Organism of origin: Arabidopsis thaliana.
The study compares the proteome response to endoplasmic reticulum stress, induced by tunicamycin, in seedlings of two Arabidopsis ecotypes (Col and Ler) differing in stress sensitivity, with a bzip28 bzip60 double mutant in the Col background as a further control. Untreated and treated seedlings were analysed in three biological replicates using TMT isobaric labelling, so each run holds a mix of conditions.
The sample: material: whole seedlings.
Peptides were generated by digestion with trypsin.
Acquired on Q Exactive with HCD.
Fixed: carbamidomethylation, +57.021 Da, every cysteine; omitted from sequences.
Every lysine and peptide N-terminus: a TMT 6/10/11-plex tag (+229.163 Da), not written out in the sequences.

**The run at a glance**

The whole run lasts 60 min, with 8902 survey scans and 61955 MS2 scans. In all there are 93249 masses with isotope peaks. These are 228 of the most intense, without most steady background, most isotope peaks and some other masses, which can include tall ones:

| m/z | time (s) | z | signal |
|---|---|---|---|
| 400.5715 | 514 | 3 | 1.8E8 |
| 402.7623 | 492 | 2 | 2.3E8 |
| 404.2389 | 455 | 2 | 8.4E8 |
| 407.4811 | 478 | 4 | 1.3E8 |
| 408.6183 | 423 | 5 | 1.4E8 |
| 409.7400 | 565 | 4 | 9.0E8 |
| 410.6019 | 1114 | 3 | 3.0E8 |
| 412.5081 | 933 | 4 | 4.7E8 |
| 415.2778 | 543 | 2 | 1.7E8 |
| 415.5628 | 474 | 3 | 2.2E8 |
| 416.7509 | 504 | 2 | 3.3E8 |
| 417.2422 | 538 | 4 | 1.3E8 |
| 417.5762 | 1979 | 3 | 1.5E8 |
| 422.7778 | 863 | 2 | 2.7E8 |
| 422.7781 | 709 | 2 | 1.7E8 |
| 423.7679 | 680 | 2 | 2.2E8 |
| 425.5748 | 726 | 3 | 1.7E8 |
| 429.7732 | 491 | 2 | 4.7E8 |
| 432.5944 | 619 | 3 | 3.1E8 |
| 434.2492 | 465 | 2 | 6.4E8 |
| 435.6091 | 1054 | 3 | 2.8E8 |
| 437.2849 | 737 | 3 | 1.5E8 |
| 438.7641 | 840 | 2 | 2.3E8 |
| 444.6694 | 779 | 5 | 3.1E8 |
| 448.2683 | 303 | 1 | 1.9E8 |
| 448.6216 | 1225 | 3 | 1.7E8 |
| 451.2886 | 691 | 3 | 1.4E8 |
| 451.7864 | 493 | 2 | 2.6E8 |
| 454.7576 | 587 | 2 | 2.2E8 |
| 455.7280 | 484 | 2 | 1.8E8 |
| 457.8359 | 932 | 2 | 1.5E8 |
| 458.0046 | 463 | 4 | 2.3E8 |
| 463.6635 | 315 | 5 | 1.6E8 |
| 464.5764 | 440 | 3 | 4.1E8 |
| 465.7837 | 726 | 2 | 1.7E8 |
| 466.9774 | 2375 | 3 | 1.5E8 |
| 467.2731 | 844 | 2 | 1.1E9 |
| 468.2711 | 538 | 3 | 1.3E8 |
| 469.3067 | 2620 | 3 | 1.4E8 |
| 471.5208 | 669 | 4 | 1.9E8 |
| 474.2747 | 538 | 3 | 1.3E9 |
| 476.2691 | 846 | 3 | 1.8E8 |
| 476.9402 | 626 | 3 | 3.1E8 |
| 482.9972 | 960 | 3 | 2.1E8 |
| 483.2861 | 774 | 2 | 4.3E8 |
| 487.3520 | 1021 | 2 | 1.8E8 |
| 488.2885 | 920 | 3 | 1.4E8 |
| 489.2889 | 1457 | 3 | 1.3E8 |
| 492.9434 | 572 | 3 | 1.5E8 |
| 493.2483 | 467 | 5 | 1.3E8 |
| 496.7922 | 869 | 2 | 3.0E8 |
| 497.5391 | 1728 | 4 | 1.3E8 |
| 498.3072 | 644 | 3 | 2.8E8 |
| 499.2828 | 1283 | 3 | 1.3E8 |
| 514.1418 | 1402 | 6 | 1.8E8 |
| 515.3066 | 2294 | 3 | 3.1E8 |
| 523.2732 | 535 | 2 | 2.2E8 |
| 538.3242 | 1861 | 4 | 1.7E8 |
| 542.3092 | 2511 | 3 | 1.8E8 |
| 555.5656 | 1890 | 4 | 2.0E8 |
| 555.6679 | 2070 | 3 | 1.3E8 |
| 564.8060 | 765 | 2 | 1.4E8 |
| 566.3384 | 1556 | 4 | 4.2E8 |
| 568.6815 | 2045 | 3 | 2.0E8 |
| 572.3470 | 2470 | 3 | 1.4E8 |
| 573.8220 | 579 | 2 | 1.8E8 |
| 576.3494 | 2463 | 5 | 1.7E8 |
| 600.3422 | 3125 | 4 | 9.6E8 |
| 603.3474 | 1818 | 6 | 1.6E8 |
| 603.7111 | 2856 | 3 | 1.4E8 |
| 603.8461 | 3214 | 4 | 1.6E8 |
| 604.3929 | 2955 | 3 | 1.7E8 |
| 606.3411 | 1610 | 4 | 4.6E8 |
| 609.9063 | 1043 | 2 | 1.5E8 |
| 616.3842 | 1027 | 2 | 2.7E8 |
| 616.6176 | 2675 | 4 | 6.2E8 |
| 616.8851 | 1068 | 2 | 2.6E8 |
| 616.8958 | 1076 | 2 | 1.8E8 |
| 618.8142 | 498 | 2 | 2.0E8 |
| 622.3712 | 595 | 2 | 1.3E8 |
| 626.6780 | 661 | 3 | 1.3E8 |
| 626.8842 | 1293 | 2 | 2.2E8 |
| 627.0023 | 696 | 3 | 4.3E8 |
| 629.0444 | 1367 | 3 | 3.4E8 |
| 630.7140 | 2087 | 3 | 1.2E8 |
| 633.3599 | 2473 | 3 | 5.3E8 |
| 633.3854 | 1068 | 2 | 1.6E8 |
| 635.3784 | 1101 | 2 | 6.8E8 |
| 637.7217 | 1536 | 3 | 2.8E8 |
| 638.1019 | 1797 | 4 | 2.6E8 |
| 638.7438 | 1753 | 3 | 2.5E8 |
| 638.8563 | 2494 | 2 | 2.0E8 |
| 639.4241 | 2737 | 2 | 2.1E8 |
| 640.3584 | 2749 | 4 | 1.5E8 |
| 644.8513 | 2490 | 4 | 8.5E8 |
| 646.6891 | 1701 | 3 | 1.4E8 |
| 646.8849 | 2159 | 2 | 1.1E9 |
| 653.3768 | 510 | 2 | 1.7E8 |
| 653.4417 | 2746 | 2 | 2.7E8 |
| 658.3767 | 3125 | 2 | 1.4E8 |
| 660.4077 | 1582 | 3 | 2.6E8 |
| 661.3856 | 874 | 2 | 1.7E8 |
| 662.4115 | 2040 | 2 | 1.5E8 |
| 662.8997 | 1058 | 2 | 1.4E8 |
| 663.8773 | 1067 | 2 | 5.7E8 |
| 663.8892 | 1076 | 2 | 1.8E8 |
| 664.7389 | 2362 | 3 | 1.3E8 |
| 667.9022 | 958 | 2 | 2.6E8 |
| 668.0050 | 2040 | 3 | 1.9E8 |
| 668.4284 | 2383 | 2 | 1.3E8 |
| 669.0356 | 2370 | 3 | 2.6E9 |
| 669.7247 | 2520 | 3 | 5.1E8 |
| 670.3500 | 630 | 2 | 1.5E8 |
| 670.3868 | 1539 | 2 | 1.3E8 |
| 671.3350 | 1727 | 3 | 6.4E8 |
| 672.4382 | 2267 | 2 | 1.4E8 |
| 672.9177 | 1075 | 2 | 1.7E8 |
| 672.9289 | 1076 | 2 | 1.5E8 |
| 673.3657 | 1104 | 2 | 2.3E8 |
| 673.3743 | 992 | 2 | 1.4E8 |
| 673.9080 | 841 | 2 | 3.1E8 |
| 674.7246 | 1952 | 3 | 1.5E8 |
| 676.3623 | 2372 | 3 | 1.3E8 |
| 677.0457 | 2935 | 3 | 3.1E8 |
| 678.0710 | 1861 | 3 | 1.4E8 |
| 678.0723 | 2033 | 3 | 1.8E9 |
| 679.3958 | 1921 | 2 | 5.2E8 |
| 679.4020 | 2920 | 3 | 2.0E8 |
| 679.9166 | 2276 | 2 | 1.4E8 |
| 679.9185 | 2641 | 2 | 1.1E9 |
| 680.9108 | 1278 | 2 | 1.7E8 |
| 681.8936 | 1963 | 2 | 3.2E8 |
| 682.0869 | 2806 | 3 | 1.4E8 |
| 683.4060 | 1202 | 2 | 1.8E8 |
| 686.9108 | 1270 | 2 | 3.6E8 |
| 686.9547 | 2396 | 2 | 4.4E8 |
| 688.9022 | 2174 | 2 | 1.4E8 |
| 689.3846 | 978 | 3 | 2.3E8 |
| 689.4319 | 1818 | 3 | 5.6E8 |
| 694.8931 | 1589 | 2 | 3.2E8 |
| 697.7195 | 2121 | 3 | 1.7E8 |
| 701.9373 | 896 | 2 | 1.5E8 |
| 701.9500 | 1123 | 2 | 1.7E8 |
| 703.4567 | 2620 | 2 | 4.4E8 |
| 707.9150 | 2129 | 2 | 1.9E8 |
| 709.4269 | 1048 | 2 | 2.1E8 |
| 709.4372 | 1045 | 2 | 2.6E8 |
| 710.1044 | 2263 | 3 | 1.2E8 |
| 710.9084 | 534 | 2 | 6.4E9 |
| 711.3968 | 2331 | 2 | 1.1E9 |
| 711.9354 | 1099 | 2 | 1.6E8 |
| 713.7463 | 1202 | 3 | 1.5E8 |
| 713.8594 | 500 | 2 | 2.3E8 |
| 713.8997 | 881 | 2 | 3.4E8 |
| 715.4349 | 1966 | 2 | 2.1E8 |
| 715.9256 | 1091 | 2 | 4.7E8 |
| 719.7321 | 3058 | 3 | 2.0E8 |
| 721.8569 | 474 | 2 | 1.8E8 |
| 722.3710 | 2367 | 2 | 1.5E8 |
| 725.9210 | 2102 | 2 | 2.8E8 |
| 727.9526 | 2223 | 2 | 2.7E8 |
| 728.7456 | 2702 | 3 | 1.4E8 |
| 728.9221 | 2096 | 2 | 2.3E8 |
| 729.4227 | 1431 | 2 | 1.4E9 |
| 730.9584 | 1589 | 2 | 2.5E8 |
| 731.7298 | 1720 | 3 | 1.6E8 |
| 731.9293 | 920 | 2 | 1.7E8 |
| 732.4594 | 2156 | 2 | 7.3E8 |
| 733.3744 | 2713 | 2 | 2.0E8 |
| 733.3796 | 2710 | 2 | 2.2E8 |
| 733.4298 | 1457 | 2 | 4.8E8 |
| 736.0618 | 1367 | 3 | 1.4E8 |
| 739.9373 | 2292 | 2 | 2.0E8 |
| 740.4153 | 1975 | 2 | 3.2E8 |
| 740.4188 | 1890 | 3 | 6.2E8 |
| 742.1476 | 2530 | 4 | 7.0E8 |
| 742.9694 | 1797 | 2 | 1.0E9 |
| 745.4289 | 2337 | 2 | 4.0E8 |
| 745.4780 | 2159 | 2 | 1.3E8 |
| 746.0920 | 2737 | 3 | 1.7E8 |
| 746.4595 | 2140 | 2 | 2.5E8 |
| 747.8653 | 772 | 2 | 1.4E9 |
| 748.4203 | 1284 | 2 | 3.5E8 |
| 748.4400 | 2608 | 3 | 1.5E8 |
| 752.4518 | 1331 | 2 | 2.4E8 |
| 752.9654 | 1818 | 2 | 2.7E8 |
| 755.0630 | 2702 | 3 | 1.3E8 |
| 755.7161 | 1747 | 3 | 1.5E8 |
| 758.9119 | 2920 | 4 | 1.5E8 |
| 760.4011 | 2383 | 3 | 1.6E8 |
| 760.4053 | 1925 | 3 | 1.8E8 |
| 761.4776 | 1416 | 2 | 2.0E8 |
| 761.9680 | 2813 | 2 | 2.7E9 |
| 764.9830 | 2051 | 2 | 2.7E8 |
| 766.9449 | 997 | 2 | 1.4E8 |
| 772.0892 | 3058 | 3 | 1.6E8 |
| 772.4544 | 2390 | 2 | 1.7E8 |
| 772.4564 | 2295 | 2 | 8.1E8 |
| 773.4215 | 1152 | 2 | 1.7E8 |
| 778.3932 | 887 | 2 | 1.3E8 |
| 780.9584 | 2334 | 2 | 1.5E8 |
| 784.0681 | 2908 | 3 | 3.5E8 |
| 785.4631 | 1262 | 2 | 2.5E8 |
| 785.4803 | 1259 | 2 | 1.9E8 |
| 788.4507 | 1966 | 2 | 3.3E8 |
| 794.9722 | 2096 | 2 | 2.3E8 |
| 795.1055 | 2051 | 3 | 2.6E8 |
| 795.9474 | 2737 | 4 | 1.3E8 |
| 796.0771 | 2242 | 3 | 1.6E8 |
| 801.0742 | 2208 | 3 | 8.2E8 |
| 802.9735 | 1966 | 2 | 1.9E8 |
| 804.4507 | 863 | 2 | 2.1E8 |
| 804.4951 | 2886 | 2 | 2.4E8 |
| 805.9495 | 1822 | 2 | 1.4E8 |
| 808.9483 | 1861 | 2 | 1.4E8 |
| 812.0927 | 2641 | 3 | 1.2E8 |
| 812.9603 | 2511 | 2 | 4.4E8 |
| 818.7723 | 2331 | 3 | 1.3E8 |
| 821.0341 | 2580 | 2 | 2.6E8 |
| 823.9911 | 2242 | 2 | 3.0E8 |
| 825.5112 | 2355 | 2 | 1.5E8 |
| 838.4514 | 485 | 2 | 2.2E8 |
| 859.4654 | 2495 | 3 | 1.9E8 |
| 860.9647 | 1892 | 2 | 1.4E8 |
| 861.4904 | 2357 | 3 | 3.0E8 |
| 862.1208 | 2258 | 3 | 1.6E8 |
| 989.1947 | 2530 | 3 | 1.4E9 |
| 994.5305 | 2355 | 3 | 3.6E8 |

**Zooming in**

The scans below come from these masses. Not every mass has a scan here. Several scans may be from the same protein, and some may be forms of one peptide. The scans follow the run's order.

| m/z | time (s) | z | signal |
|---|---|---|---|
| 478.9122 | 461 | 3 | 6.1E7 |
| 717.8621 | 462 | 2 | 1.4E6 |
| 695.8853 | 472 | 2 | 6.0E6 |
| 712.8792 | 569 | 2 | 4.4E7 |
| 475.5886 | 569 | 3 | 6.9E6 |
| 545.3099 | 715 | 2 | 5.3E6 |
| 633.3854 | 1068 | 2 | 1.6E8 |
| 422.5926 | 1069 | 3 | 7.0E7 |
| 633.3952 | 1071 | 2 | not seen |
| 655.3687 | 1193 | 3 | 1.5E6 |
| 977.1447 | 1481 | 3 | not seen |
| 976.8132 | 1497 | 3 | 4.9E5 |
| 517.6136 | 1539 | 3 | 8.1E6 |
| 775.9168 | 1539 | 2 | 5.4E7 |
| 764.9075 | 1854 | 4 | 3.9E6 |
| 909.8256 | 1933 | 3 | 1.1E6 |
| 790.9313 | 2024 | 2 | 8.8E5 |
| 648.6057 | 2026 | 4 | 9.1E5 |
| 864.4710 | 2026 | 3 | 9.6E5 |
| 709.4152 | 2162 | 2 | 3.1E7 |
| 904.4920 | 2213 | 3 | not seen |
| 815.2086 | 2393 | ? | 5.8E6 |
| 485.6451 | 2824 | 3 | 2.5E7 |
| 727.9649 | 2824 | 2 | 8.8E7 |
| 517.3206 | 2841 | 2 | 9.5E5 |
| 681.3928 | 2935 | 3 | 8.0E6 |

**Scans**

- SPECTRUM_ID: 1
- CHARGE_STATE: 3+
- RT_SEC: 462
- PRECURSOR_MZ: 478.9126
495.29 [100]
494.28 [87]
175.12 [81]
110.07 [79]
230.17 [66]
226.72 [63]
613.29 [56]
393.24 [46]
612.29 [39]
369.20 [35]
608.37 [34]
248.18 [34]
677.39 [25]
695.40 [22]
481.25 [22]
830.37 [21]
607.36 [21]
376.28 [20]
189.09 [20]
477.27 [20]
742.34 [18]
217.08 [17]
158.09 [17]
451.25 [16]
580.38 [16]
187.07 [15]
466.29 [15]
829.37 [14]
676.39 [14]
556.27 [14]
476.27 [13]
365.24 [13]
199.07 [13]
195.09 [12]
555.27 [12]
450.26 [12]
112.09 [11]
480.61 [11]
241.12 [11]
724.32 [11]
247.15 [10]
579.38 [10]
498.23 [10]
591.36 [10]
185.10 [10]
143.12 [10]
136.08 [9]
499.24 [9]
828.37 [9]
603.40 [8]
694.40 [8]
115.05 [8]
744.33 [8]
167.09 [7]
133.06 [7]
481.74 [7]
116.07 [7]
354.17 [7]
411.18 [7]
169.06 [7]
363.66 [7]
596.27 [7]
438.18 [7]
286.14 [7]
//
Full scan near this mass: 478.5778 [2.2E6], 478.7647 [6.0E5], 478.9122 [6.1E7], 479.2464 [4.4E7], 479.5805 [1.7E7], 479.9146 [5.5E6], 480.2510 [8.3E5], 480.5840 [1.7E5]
Proposed peptide: YTISEGGEGHR
Confidence in the match: 90%
Protein: Small ribosomal subunit protein RACK1z (RACK1A, O24456)
Peak annotations: b2 494.28, y1 175.12, imm(H) 110.07, tag ion 230.17, b1 393.24, y6 612.29, y3 369.20, b3 607.36, y1-NH3 158.09, a2 466.29, b4-H2O 676.39, b2-H2O 476.27, a1 365.24, y5 555.27, imm(R-NH3) 112.09, a3 579.38, y3++ 185.10, imm(Y) 136.08, y8 828.37, b4 694.40

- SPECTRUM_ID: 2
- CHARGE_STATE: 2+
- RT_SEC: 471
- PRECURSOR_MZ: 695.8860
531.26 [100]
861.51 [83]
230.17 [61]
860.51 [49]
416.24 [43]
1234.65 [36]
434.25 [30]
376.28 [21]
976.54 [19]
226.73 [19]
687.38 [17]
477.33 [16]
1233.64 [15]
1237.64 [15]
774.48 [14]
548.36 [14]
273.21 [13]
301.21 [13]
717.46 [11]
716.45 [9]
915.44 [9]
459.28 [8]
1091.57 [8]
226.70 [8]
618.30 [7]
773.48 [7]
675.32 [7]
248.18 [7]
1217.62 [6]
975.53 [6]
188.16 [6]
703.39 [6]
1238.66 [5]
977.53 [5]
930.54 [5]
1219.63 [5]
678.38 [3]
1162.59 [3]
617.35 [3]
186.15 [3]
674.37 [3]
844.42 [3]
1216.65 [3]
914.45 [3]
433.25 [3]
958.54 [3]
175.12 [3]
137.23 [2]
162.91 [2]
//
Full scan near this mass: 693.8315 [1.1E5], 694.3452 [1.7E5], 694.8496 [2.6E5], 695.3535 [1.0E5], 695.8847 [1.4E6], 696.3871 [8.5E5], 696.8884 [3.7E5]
Proposed peptide: ADN(+0.98)SGPAATK
Confidence in the match: 90%
Protein: Small ribosomal subunit protein RACK1z (RACK1A, O24456)
Peak annotations: b3 531.26, tag ion 230.17, y7 860.51, b2 416.24, y1 376.28, y2 477.33, y3 548.36, a1 273.21, b1 301.21, y5 716.45, b4 618.30, y6 773.48, b5 675.32, y8 975.53, b8 914.45

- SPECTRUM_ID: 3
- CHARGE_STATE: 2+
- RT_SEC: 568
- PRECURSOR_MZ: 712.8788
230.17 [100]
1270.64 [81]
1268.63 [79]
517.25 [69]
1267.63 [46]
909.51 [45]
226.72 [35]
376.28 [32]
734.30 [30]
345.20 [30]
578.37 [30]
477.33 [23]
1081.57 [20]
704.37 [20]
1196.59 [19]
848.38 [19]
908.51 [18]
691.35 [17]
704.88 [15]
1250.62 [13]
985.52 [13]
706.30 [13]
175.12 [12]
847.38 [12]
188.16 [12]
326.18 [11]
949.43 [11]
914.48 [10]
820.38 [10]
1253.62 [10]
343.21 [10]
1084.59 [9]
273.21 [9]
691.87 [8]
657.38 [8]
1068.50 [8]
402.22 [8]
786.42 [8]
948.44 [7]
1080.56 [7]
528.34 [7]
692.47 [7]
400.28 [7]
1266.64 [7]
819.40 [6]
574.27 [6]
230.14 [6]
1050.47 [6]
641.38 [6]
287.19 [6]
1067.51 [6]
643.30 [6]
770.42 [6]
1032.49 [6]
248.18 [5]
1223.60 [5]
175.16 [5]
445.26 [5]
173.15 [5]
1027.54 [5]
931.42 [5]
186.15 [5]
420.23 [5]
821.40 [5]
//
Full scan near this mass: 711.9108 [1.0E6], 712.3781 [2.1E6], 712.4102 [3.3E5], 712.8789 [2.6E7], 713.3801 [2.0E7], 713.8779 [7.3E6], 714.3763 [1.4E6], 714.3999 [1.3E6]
Proposed peptide: DGDGCITTK
Confidence in the match: 90%
Protein: Calmodulin-1 (CAM1, P0DH95) (or a close relative)
Peak annotations: tag ion 230.17, b3 517.25, y1 376.28, b5 734.30, b1 345.20, y3 578.37, y2 477.33, p-NH3++ 704.37, y6 908.51, p-NH3++ iso1 704.88, a5 706.30, b6 847.38, b2 402.22, b7 948.44, y8 1080.56, a6 819.40, b4 574.27

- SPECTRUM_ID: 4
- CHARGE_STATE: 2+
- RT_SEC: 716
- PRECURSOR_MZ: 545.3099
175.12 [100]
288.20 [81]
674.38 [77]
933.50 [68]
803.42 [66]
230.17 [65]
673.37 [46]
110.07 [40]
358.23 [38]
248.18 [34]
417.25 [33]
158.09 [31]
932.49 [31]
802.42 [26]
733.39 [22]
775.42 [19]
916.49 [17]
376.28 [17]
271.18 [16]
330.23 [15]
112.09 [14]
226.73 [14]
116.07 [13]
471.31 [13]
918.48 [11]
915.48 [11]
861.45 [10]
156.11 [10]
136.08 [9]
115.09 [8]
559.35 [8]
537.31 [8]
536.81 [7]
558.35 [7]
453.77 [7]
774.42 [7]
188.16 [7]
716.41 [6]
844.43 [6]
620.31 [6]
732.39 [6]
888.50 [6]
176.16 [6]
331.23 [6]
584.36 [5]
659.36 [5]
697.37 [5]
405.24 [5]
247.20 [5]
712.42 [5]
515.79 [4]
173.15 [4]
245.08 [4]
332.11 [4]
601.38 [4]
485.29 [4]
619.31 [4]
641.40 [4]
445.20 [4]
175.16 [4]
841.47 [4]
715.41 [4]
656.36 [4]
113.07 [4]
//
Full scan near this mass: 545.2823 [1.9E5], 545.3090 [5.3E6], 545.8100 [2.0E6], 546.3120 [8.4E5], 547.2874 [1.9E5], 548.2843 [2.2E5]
Proposed peptide: QLSDELR
Confidence in the match: 85%
Also possible: QISDELR - 5%
The sequence fits with Ile and with Leu.
Protein: 1-deoxy-D-xylulose-5-phosphate synthase, chloroplastic (DXS, Q38854)
Peak annotations (top candidate): y1 175.12, y2 288.20, tag ion 230.17, b4 673.37, b1 358.23, y3 417.25, y1-NH3 158.09, b5 802.42, y2-NH3 271.18, a1 330.23, imm(R-NH3) 112.09, b2 471.31, b3 558.35, a5 774.42, y6 732.39, internal SDE 332.11, internal LSDE 445.20

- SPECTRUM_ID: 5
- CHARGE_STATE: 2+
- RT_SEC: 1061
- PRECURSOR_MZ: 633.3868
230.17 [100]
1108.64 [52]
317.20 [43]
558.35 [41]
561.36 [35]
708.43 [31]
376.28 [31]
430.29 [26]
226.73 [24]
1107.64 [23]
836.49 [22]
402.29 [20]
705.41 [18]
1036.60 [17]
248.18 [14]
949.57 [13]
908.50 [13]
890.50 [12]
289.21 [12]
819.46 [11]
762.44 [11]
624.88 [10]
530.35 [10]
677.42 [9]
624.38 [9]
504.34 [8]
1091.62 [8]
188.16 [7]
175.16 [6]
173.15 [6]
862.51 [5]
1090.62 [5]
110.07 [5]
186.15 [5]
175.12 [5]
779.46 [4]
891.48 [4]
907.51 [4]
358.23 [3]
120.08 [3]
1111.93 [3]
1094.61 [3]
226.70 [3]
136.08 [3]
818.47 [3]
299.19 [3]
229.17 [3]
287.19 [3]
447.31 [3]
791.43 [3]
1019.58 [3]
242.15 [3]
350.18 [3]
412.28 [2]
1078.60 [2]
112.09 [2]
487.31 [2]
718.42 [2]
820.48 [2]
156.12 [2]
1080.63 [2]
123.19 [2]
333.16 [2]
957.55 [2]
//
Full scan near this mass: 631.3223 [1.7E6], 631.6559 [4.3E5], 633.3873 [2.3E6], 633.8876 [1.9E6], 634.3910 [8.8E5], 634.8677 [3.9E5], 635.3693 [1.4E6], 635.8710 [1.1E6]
Proposed peptide: SIQFGQK
Confidence in the match: 90%
Protein: Small ribosomal subunit protein eS4z (RPS4A, Q93VH9) (or a close relative)
Peak annotations: tag ion 230.17, b1 317.20, b3 558.35, y3 561.36, y4 708.43, y1 376.28, b2 430.29, y5 836.49, a2 402.29, b4 705.41, y6 949.57, b6 890.50, a1 289.21, y5-NH3 819.46, b5 762.44, p-H2O++ iso1 624.88, a3 530.35, a4 677.42, p-H2O++ 624.38, y2 504.34, a6 862.51, imm(F) 120.08, internal IQ 242.15, b2-H2O 412.28, y2-NH3 487.31, internal QFG 333.16

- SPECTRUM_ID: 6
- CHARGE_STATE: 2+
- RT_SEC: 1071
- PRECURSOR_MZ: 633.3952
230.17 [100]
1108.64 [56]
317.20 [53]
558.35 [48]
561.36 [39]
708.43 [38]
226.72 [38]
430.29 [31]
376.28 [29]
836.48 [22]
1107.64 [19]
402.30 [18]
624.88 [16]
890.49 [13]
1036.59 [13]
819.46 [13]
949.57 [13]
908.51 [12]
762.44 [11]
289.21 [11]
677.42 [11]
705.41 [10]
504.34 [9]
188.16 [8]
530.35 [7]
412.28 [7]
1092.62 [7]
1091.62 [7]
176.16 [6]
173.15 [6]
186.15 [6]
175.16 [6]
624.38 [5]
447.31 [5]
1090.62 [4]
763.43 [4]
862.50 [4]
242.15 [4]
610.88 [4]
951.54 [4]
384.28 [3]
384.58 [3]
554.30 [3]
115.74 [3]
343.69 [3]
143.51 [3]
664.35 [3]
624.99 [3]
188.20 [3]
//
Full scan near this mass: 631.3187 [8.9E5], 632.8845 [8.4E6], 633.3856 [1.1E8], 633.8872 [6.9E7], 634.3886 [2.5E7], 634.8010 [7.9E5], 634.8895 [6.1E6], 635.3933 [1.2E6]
The same precursor as scan 5 and at about the same time. Shared peaks include scan 5's b5, b6, y1, y2, y3, y4, y5 and y6.
Proposed peptide: SIQFGQK
Confidence in the match: 99%
Protein: Small ribosomal subunit protein eS4z (RPS4A, Q93VH9) (or a close relative)
Peak annotations: tag ion 230.17, b1 317.20, b3 558.35, y3 561.36, y4 708.43, b2 430.29, y1 376.28, y5 836.48, a2 402.30, p-NH3++ 624.88, b6 890.49, y5-NH3 819.46, y6 949.57, b5 762.44, a1 289.21, a4 677.42, b4 705.41, y2 504.34, a3 530.35, b2-H2O 412.28, p-H2O++ 624.38, b5 iso1 763.43, a6 862.50, internal IQ 242.15

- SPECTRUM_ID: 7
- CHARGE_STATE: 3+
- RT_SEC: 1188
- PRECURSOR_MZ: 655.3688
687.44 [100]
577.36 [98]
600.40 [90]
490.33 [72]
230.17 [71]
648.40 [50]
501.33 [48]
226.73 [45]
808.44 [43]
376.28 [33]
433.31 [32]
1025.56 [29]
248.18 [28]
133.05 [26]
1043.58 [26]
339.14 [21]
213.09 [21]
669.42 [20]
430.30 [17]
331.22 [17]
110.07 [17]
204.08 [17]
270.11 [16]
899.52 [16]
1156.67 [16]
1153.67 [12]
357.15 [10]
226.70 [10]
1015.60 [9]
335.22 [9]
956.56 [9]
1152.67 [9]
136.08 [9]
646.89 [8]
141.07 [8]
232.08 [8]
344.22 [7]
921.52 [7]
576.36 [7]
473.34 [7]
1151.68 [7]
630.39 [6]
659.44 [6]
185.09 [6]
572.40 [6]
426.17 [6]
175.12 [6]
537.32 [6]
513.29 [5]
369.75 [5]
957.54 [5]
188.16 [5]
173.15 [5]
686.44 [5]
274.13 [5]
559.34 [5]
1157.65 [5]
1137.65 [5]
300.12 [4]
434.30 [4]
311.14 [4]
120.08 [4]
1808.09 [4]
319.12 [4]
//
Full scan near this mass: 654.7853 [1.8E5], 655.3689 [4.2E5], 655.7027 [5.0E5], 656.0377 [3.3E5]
Proposed peptide: TVAVSPDGSLCASGGK
Confidence in the match: 99%
Protein: Small ribosomal subunit protein RACK1z (RACK1A, O24456) (or a close relative)
Peak annotations: b5 687.44, y4 577.36, b4 600.40, y3 490.33, tag ion 230.17, y5 648.40, b3 501.33, y6 808.44, y1 376.28, y2 433.31, b9-H2O 1025.56, imm(C(cam)) 133.05, b9 1043.58, internal PD 213.09, b5-H2O 669.42, b2 430.30, b1 331.22, internal CA-CO 204.08, internal PDG 270.11, b7 899.52, b10 1156.67, internal SPDG 357.15, internal CA 232.08, y7 921.52, a3 473.34, y5-H2O 630.39, a5 659.44, internal SP 185.09, a4 572.40, internal LC 274.13, y4-H2O 559.34, internal SPD 300.12, y2 iso1 434.30, internal CAS 319.12

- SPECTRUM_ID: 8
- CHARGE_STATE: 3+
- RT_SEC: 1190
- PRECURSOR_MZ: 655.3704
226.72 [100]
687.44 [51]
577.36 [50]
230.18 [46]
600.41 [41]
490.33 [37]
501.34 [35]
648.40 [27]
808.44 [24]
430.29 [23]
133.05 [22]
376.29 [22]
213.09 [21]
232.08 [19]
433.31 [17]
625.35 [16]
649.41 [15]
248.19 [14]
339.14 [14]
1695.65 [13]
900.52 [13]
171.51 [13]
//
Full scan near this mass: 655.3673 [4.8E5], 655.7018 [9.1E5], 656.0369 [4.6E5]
Same precursor as scan 7 and at about the same time. Recurring here: that scan's b4, b5, y1, y2, y3, y4, y5 and y6.
Proposed peptide: TVAVSPDGSLCASGGK
Confidence in the match: 99%
Protein: Small ribosomal subunit protein RACK1z (RACK1A, O24456) (or a close relative)
Peak annotations: b5 687.44, y4 577.36, tag ion 230.18, b4 600.41, y3 490.33, b3 501.34, y5 648.40, y6 808.44, b2 430.29, imm(C(cam)) 133.05, y1 376.29, internal PD 213.09, internal CA 232.08, y2 433.31

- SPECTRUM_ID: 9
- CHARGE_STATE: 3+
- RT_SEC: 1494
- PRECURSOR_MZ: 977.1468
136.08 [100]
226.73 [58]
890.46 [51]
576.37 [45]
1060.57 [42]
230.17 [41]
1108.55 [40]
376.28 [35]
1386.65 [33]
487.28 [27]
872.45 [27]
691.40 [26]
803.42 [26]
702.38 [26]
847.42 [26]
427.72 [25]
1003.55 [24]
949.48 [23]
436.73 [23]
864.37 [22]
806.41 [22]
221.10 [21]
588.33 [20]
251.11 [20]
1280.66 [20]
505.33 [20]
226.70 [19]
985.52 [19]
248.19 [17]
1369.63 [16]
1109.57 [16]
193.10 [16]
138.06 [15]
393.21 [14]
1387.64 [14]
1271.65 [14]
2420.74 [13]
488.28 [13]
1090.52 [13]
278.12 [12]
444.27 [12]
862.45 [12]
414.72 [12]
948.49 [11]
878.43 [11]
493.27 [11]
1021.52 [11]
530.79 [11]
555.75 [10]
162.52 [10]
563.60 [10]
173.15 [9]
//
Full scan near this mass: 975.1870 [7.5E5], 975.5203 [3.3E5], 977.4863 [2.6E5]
Proposed peptide: DAATNTSLGYGYVN(+0.98)YSNTDDAEK isolated at M+1
Confidence in the match: 80%
Also possible: DAATNTSLGYGYVNYSNTDDAEK isolated at M+2 - 5%
Either deamidation, or the instrument picked a heavier isotope.
Protein: Polyadenylate-binding protein 4 (PAB4, O22173)
Peak annotations (top candidate): imm(Y) 136.08, b7 890.46, y3 576.37, b9 1060.57, tag ion 230.17, y8 1108.55, y1 376.28, y10 1386.65, b3 487.28, b7-H2O 872.45, y4 691.40, b6 803.42, b5 702.38, b8 1003.55, internal GY 221.10, b4 588.33, internal YS 251.11, b11 1280.66, y2 505.33, y10-NH3 1369.63, y8 iso1 1109.57, internal GY-CO 193.10, y10 iso1 1387.64, internal GYG 278.12, a7 862.45, y7 1021.52

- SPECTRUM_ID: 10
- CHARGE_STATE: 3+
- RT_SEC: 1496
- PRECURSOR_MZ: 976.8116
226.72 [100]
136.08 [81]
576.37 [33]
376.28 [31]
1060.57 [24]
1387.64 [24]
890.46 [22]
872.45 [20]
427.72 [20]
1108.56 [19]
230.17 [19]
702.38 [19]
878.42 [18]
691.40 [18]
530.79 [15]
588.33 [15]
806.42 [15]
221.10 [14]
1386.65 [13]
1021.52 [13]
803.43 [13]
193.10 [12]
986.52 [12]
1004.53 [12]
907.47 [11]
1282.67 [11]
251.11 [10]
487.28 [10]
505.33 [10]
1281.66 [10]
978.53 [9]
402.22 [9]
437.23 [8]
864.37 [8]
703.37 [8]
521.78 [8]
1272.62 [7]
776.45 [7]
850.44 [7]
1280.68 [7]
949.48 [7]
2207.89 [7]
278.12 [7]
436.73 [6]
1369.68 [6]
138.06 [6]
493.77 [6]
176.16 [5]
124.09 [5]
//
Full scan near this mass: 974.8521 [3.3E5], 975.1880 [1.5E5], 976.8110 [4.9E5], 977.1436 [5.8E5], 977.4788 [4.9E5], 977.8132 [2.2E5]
Proposed peptide: DAATNTSLGYGYVN(+0.98)YSNTDDAEK
Confidence in the match: 80%
Also possible: DAATNTSLGYGYVNYSNTDDAEK isolated at M+1 - 5%
Either deamidation, or the instrument picked a heavier isotope.
Protein: Polyadenylate-binding protein 4 (PAB4, O22173)
Peak annotations (top candidate): imm(Y) 136.08, y3 576.37, y1 376.28, b9 1060.57, b7 890.46, b7-H2O 872.45, y8 1108.56, tag ion 230.17, b5 702.38, y4 691.40, b4 588.33, y5 806.42, internal GY 221.10, y10 1386.65, y7 1021.52, b6 803.43, internal GY-CO 193.10, b8-NH3 986.52, y6 907.47, b11 iso2 1282.67, internal YS 251.11, b3 487.28, y2 505.33, b11 iso1 1281.66, b5 iso1 703.37, b11 1280.68, internal GYG 278.12

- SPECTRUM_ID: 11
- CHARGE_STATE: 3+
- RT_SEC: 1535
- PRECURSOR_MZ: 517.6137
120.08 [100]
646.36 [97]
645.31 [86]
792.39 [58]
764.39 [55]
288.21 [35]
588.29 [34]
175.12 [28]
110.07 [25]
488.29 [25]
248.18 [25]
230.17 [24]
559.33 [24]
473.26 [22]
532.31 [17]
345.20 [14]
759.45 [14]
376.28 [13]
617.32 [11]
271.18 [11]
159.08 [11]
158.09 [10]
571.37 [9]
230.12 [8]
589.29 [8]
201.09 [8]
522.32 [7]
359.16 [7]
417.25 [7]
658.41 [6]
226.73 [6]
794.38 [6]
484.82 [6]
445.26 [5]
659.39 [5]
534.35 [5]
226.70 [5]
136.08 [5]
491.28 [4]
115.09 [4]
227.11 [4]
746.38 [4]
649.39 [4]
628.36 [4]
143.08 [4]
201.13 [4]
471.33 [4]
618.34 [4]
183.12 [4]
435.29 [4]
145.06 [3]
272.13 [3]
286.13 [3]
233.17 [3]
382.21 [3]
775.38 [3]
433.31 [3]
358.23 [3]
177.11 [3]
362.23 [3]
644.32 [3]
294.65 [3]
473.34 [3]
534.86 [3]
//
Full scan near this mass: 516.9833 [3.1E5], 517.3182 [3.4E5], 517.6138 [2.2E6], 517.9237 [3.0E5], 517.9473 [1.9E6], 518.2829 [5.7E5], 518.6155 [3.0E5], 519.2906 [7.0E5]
Proposed peptide: DQN(+0.98)GFISAAELR
Confidence in the match: 99%
Protein: Calmodulin-1 (CAM1, P0DH95) (or a close relative)
Peak annotations: imm(F) 120.08, y6 646.36, b4 645.31, b5 792.39, a5 764.39, y2 288.21, b3 588.29, y1 175.12, y4 488.29, tag ion 230.17, y5 559.33, b2 473.26, b1 345.20, y7 759.45, a4 617.32, y2-NH3 271.18, internal SA 159.08, y1-NH3 158.09, internal SAA 230.12, b3 iso1 589.29, internal AE 201.09, internal SAAE 359.16, y3 417.25, a2 445.26, internal AA-CO 115.09, internal AA 143.08, internal IS 201.13, internal IS-H2O 183.12, internal AAE 272.13

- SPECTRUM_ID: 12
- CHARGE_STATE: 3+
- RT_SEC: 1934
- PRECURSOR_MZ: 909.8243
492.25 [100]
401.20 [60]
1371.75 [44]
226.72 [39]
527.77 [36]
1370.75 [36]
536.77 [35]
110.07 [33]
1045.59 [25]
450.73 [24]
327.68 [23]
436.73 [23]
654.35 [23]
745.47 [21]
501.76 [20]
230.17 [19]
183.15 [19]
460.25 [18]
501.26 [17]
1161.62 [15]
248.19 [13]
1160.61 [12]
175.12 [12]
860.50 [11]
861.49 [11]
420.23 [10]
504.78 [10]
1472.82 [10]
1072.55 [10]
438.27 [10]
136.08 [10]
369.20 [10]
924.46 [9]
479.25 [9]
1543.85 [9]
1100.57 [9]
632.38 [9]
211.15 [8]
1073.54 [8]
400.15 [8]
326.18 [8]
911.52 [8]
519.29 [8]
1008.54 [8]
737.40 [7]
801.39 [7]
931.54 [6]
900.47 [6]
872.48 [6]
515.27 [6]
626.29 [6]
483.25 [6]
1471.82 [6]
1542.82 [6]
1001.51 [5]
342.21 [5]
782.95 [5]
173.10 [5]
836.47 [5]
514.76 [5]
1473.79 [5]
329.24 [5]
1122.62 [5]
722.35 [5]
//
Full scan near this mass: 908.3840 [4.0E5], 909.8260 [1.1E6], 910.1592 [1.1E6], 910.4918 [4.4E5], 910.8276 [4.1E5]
Proposed peptide: AHTDM(+15.99)VTAIATPIDNADIIVSASR
Confidence in the match: 99%
Protein: Small ribosomal subunit protein RACK1z (RACK1A, O24456)
Peak annotations: b7-H2O++ 492.25, b5++ 401.20, y13 iso1 1371.75, b8-H2O++ 527.77, y13 1370.75, b8++ 536.77, imm(H) 110.07, y10 1045.59, b6++ 450.73, b4++ 327.68, b4 654.35, y7 745.47, b7++ iso1 501.76, tag ion 230.17, internal PI-CO 183.15, b7++ 501.26, y11 iso1 1161.62, y11 1160.61, y1 175.12, y8 860.50, y8 iso1 861.49, y4 420.23, y14 iso1 1472.82, b8 1072.55, b2 438.27, y6 632.38, internal PI 211.15, b8 iso1 1073.54, internal PID 326.18, y5 519.29, b8-CH4SO 1008.54, b5-CH4SO 737.40, b5 801.39, y9 931.54, b6 900.47, internal PIDNAD 626.29, y14 1471.82, y15 1542.82, b7 1001.51, internal DII 342.21, internal TA 173.10, b6-CH4SO 836.47

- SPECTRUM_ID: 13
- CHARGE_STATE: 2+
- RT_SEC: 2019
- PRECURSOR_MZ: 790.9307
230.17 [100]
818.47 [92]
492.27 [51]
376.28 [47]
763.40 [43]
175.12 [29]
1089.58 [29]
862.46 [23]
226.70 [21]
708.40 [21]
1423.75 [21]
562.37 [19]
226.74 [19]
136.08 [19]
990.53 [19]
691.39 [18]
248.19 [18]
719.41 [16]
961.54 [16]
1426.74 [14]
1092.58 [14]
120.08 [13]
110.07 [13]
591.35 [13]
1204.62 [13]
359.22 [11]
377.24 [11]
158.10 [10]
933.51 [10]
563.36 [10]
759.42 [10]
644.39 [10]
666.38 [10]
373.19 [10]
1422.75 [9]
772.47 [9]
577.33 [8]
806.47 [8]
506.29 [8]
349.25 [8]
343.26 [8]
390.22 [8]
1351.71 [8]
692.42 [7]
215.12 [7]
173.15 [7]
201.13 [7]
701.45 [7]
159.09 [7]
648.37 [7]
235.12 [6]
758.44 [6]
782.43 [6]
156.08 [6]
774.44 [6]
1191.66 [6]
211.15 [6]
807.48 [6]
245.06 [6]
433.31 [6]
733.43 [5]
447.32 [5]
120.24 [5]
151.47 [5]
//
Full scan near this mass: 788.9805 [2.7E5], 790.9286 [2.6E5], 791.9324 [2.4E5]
Proposed peptide: FDVGN(+0.98)VVMVTGGR
Confidence in the match: 99%
Protein: Small ribosomal subunit protein eS4z (RPS4A, Q93VH9) (or a close relative)
Peak annotations: tag ion 230.17, y8 818.47, b2 492.27, b5 763.40, y1 175.12, y11 1089.58, b6 862.46, y10 990.53, y7 719.41, b7 961.54, b8 1092.58, imm(F) 120.08, b3 591.35, y12 1204.62, b1 377.24, y1-NH3 158.10, y9 933.51, a3 563.36, y4-NH3 373.19, a1 349.25, y4 390.22, y2-NH3 215.12, internal VT 201.13, b4 648.37, p-NH3++ 782.43, b9 1191.66

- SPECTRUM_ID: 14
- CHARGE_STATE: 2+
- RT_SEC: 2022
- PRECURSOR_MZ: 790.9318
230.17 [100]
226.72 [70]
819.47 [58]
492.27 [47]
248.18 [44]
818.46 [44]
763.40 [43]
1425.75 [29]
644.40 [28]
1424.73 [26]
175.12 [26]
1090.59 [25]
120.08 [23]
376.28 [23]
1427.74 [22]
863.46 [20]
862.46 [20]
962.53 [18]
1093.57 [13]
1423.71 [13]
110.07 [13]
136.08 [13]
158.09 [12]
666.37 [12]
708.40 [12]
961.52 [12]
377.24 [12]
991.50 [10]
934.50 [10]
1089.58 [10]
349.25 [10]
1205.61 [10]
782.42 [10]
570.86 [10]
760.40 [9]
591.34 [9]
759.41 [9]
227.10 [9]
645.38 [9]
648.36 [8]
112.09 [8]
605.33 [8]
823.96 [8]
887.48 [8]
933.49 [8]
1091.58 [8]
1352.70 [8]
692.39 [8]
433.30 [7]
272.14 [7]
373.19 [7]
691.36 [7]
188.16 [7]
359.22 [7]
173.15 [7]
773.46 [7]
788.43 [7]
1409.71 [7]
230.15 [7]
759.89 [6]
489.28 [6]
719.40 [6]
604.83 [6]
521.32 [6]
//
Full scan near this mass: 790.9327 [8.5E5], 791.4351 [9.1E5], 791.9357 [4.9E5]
The same precursor as scan 13 and at about the same time. Recurring here: scan 13's b5, b6, b7, y1, y7, y8, y9 and y11.
Proposed peptide: FDVGN(+0.98)VVMVTGGR
Confidence in the match: 99%
Protein: Small ribosomal subunit protein eS4z (RPS4A, Q93VH9) (or a close relative)
Peak annotations: tag ion 230.17, b2 492.27, y8 818.46, b5 763.40, y1 175.12, imm(F) 120.08, b6 iso1 863.46, b6 862.46, y1-NH3 158.09, b7 961.52, b1 377.24, y11 1089.58, a1 349.25, p-NH3++ 782.42, b3 591.34, b4 648.36, imm(R-NH3) 112.09, y9 933.49, y3-NH3 272.14, y4-NH3 373.19, y5 489.28, y7 719.40

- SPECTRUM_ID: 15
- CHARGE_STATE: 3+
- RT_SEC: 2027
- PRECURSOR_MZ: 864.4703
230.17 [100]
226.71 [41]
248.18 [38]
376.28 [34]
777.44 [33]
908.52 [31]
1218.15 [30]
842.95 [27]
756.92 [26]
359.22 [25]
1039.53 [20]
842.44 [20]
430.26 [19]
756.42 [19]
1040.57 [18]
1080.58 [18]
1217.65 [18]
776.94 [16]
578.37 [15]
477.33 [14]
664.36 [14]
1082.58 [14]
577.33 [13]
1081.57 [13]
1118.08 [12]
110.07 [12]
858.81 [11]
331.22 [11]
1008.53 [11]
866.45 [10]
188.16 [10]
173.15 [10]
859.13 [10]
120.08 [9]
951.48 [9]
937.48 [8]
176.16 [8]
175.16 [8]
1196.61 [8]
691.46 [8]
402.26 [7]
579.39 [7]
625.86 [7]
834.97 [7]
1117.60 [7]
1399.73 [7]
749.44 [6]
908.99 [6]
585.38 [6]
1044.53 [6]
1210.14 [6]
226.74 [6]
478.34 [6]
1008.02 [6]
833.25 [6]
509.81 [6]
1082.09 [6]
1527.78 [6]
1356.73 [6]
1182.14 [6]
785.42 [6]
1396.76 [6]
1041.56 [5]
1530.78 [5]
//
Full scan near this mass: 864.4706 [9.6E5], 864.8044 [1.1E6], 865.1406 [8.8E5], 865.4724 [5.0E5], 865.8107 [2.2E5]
Compared with scan 3, the neutral mass is about 1166.65 Da heavier. Recurring here: scan 3's y1, y2, y3 and y6.
Proposed peptide: EAFSLFDKDGDGCITTK
Confidence in the match: 99%
Protein: Calmodulin-1 (CAM1, P0DH95) (or a close relative)
Peak annotations: tag ion 230.17, y1 376.28, b5 777.44, y6 908.52, b11++ iso1 842.95, b9++ iso1 756.92, b1 359.22, b7 1039.53, b11++ 842.44, b2 430.26, b9++ 756.42, y8 1080.58, y10++ 776.94, y3 578.37, y2 477.33, b4 664.36, y15++ iso2 1082.58, b3 577.33, y15++ 1081.57, p-NH3+++ 858.81, a1 331.22, y14++ iso1 1008.53, p-NH3+++ iso1 859.13, imm(F) 120.08, y4 691.46, a2 402.26, a5 749.44, y2 iso1 478.34, y14++ 1008.02, y15++ iso1 1082.09

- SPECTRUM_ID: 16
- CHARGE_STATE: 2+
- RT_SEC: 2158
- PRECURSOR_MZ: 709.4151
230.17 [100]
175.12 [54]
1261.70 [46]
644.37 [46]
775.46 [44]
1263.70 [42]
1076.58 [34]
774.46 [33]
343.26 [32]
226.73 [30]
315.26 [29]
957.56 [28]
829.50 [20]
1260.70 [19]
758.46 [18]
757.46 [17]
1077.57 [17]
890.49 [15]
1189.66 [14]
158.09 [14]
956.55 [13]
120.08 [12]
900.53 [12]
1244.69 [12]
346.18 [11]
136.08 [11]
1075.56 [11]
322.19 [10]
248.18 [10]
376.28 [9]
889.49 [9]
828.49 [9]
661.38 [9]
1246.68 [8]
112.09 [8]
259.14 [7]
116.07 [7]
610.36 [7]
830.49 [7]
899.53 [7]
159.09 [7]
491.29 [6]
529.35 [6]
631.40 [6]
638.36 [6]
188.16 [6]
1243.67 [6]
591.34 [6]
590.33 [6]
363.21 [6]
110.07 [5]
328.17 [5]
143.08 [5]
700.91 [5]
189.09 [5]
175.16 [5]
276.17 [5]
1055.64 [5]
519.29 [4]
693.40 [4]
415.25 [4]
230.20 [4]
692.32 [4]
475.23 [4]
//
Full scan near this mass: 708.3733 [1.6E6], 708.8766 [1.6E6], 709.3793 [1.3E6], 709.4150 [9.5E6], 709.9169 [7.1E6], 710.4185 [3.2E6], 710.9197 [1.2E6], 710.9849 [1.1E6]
Proposed peptide: LWDLAAGVSTR
Confidence in the match: 99%
Protein: Small ribosomal subunit protein RACK1z (RACK1A, O24456)
Peak annotations: tag ion 230.17, y1 175.12, b3 644.37, y8 774.46, b1 343.26, a1 315.26, b4 757.46, y1-NH3 158.09, b7 956.55, y3-NH3 346.18, y10 1075.56, y7-H2O++ 322.19, y9 889.49, b5 828.49, y7 661.38, imm(R-NH3) 112.09, y2-NH3 259.14, b6 899.53, imm(W) 159.09, b2 529.35, y6 590.33, y3 363.21, y2 276.17, b8 1055.64, y5 519.29

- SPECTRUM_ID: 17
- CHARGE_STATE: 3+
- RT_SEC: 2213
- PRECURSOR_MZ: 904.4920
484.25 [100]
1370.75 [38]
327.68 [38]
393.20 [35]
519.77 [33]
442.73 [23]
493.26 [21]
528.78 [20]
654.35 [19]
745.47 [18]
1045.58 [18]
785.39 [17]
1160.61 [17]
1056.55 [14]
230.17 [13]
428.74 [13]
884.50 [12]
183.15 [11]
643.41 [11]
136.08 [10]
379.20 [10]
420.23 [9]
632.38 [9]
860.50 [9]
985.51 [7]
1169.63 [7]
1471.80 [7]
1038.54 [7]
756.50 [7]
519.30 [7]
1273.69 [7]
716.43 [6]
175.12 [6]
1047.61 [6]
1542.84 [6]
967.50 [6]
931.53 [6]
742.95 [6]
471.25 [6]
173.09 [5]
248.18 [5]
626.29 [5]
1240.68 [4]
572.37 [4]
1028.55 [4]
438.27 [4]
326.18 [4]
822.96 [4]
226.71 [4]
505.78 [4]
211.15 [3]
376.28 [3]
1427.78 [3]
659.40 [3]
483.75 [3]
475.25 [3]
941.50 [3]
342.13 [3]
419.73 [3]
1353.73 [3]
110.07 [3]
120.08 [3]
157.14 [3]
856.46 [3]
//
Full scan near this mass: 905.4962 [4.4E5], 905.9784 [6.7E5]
Compared with scan 12, the neutral mass is about 16.00 Da lighter. Shared peaks include that scan's y7, y8, y9, y10, y11, y13, y14 and y15. Moved by the same mass, divided by the ion's charge: that scan's b5 to 785.39, b5++ to 393.20, b6++ to 442.73, b7 to 985.51, b7++ to 493.26.
Proposed peptide: AHTDMVTAIATPIDNADIIVSASR
Confidence in the match: 99%
Protein: Small ribosomal subunit protein RACK1z (RACK1A, O24456)
Peak annotations: b7-H2O++ 484.25, y13 1370.75, b4++ 327.68, b5++ 393.20, b8-H2O++ 519.77, b6++ 442.73, b7++ 493.26, b8++ 528.78, b4 654.35, y7 745.47, y10 1045.58, b5 785.39, y11 1160.61, b8 1056.55, tag ion 230.17, internal PI-CO 183.15, y4 420.23, y6 632.38, y8 860.50, b7 985.51, b9 1169.63, y14 1471.80, b8-H2O 1038.54, y5 519.30, y12 1273.69, y1 175.12, y15 1542.84, b7-H2O 967.50, y9 931.53, internal TA 173.09, internal PIDNAD 626.29, b10 1240.68, y10-NH3 1028.55, b2 438.27, internal PID 326.18, internal PI 211.15, y13-NH3 1353.73, imm(H) 110.07

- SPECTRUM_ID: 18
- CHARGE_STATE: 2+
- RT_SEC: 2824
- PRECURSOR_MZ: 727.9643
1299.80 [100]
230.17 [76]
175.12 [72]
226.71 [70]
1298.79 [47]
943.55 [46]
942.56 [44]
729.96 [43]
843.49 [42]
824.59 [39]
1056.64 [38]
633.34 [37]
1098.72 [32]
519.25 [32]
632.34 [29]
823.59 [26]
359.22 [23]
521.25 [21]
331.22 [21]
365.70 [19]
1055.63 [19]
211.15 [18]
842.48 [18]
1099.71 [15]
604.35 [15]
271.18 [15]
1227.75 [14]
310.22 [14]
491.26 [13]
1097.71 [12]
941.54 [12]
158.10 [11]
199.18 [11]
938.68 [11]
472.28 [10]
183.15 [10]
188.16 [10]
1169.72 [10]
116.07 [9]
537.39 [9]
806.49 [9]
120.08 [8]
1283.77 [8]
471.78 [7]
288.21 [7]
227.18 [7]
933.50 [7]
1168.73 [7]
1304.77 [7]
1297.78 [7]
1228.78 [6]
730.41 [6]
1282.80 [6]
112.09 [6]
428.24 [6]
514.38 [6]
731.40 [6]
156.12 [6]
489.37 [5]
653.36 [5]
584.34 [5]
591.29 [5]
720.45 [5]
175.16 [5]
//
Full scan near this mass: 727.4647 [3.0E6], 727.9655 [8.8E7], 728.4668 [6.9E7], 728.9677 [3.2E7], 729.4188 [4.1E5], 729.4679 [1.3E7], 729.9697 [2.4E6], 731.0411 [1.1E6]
Proposed peptide: ECLPLVLIIR
Confidence in the match: 99%
Protein: Small ribosomal subunit protein eS4z (RPS4A, Q93VH9) (or a close relative)
Peak annotations: tag ion 230.17, y1 175.12, b2 519.25, b3 632.34, y7 823.59, b1 359.22, a1 331.22, b5 842.48, a3 604.35, y2-NH3 271.18, internal PLV 310.22, a2 491.26, b6 941.54, y1-NH3 158.10, y2 288.21, imm(R-NH3) 112.09, y4 514.38

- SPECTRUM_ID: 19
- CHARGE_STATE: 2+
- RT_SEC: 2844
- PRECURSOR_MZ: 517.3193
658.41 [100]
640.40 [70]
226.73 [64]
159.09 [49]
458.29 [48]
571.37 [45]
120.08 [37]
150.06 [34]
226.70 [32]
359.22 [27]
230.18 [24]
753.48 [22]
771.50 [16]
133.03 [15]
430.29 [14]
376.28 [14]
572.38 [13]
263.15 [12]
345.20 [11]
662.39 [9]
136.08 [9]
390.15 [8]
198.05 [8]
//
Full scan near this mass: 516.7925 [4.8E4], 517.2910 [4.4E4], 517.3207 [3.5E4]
Proposed peptide: EVISILM
Confidence in the match: 90%
Also possible: EVLSLIM - 5%
The sequence fits with Ile and with Leu.
Protein: Small ribosomal subunit protein eS4z (RPS4A, Q93VH9) (or a close relative)
Peak annotations (top candidate): b4 658.41, b4-H2O 640.40, b2 458.29, b3 571.37, y1 150.06, b1 359.22, tag ion 230.18, b5-H2O 753.48, b5 771.50, a2 430.29, b3 iso1 572.38, y2 263.15

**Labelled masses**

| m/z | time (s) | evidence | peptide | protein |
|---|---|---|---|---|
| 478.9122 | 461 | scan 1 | YTISEGGEGHR | RACK1A |
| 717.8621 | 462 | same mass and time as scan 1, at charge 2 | YTISEGGEGHR | RACK1A |
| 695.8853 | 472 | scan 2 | ADN(+0.98)SGPAATK | RACK1A |
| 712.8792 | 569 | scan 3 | DGDGCITTK | CAM1 (or a close relative) |
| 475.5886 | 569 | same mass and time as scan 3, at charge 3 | DGDGCITTK | CAM1 (or a close relative) |
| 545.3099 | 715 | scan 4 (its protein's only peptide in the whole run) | QLSDELR | DXS (rests on one peptide) |
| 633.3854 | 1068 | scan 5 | SIQFGQK | RPS4A (or a close relative) |
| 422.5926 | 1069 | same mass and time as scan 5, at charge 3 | SIQFGQK | RPS4A (or a close relative) |
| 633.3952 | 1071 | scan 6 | SIQFGQK | RPS4A (or a close relative) |
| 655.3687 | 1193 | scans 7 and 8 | TVAVSPDGSLCASGGK | RACK1A (or a close relative) |
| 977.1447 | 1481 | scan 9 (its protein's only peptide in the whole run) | DAATNTSLGYGYVN(+0.98)YSNTDDAEK isolated at M+1 (uncertain) | PAB4 (rests on one peptide) |
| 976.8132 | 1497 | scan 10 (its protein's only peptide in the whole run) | DAATNTSLGYGYVN(+0.98)YSNTDDAEK (uncertain) | PAB4 (rests on one peptide) |
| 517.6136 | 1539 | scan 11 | DQN(+0.98)GFISAAELR | CAM1 (or a close relative) |
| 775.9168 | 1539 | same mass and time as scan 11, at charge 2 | DQN(+0.98)GFISAAELR | CAM1 (or a close relative) |
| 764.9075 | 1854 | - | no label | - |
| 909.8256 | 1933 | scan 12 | AHTDM(+15.99)VTAIATPIDNADIIVSASR | RACK1A |
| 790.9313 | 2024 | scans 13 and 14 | FDVGN(+0.98)VVMVTGGR | RPS4A (or a close relative) |
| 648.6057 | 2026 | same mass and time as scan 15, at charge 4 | EAFSLFDKDGDGCITTK | CAM1 (or a close relative) |
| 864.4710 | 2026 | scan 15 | EAFSLFDKDGDGCITTK | CAM1 (or a close relative) |
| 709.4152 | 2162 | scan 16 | LWDLAAGVSTR | RACK1A |
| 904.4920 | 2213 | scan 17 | AHTDMVTAIATPIDNADIIVSASR | RACK1A |
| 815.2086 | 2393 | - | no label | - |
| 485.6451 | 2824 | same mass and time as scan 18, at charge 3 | ECLPLVLIIR | RPS4A (or a close relative) |
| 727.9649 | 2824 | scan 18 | ECLPLVLIIR | RPS4A (or a close relative) |
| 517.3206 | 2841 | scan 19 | EVISILM | RPS4A (or a close relative) |
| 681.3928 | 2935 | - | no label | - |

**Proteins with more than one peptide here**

- Scans 1, 2, 7, 8, 12, 16 and 17: 5 peptides of Small ribosomal subunit protein RACK1z (RACK1A, O24456). These scans cover residues 13-36, 89-99, 140-150, 199-214 and 283-292 of its 327 residues. 1 of the peptides could also come from a close relative.
- Scans 3, 11 and 15: 3 peptides of Calmodulin-1 (CAM1, P0DH95). These scans cover residues 15-31 and 96-107 of its 149 residues. Each could also come from a close relative.
- Scans 5, 6, 13, 14, 18 and 19: 4 peptides of Small ribosomal subunit protein eS4z (RPS4A, Q93VH9). These scans cover residues 40-49, 60-66, 128-134 and 175-187 of its 261 residues. Each could also come from a close relative.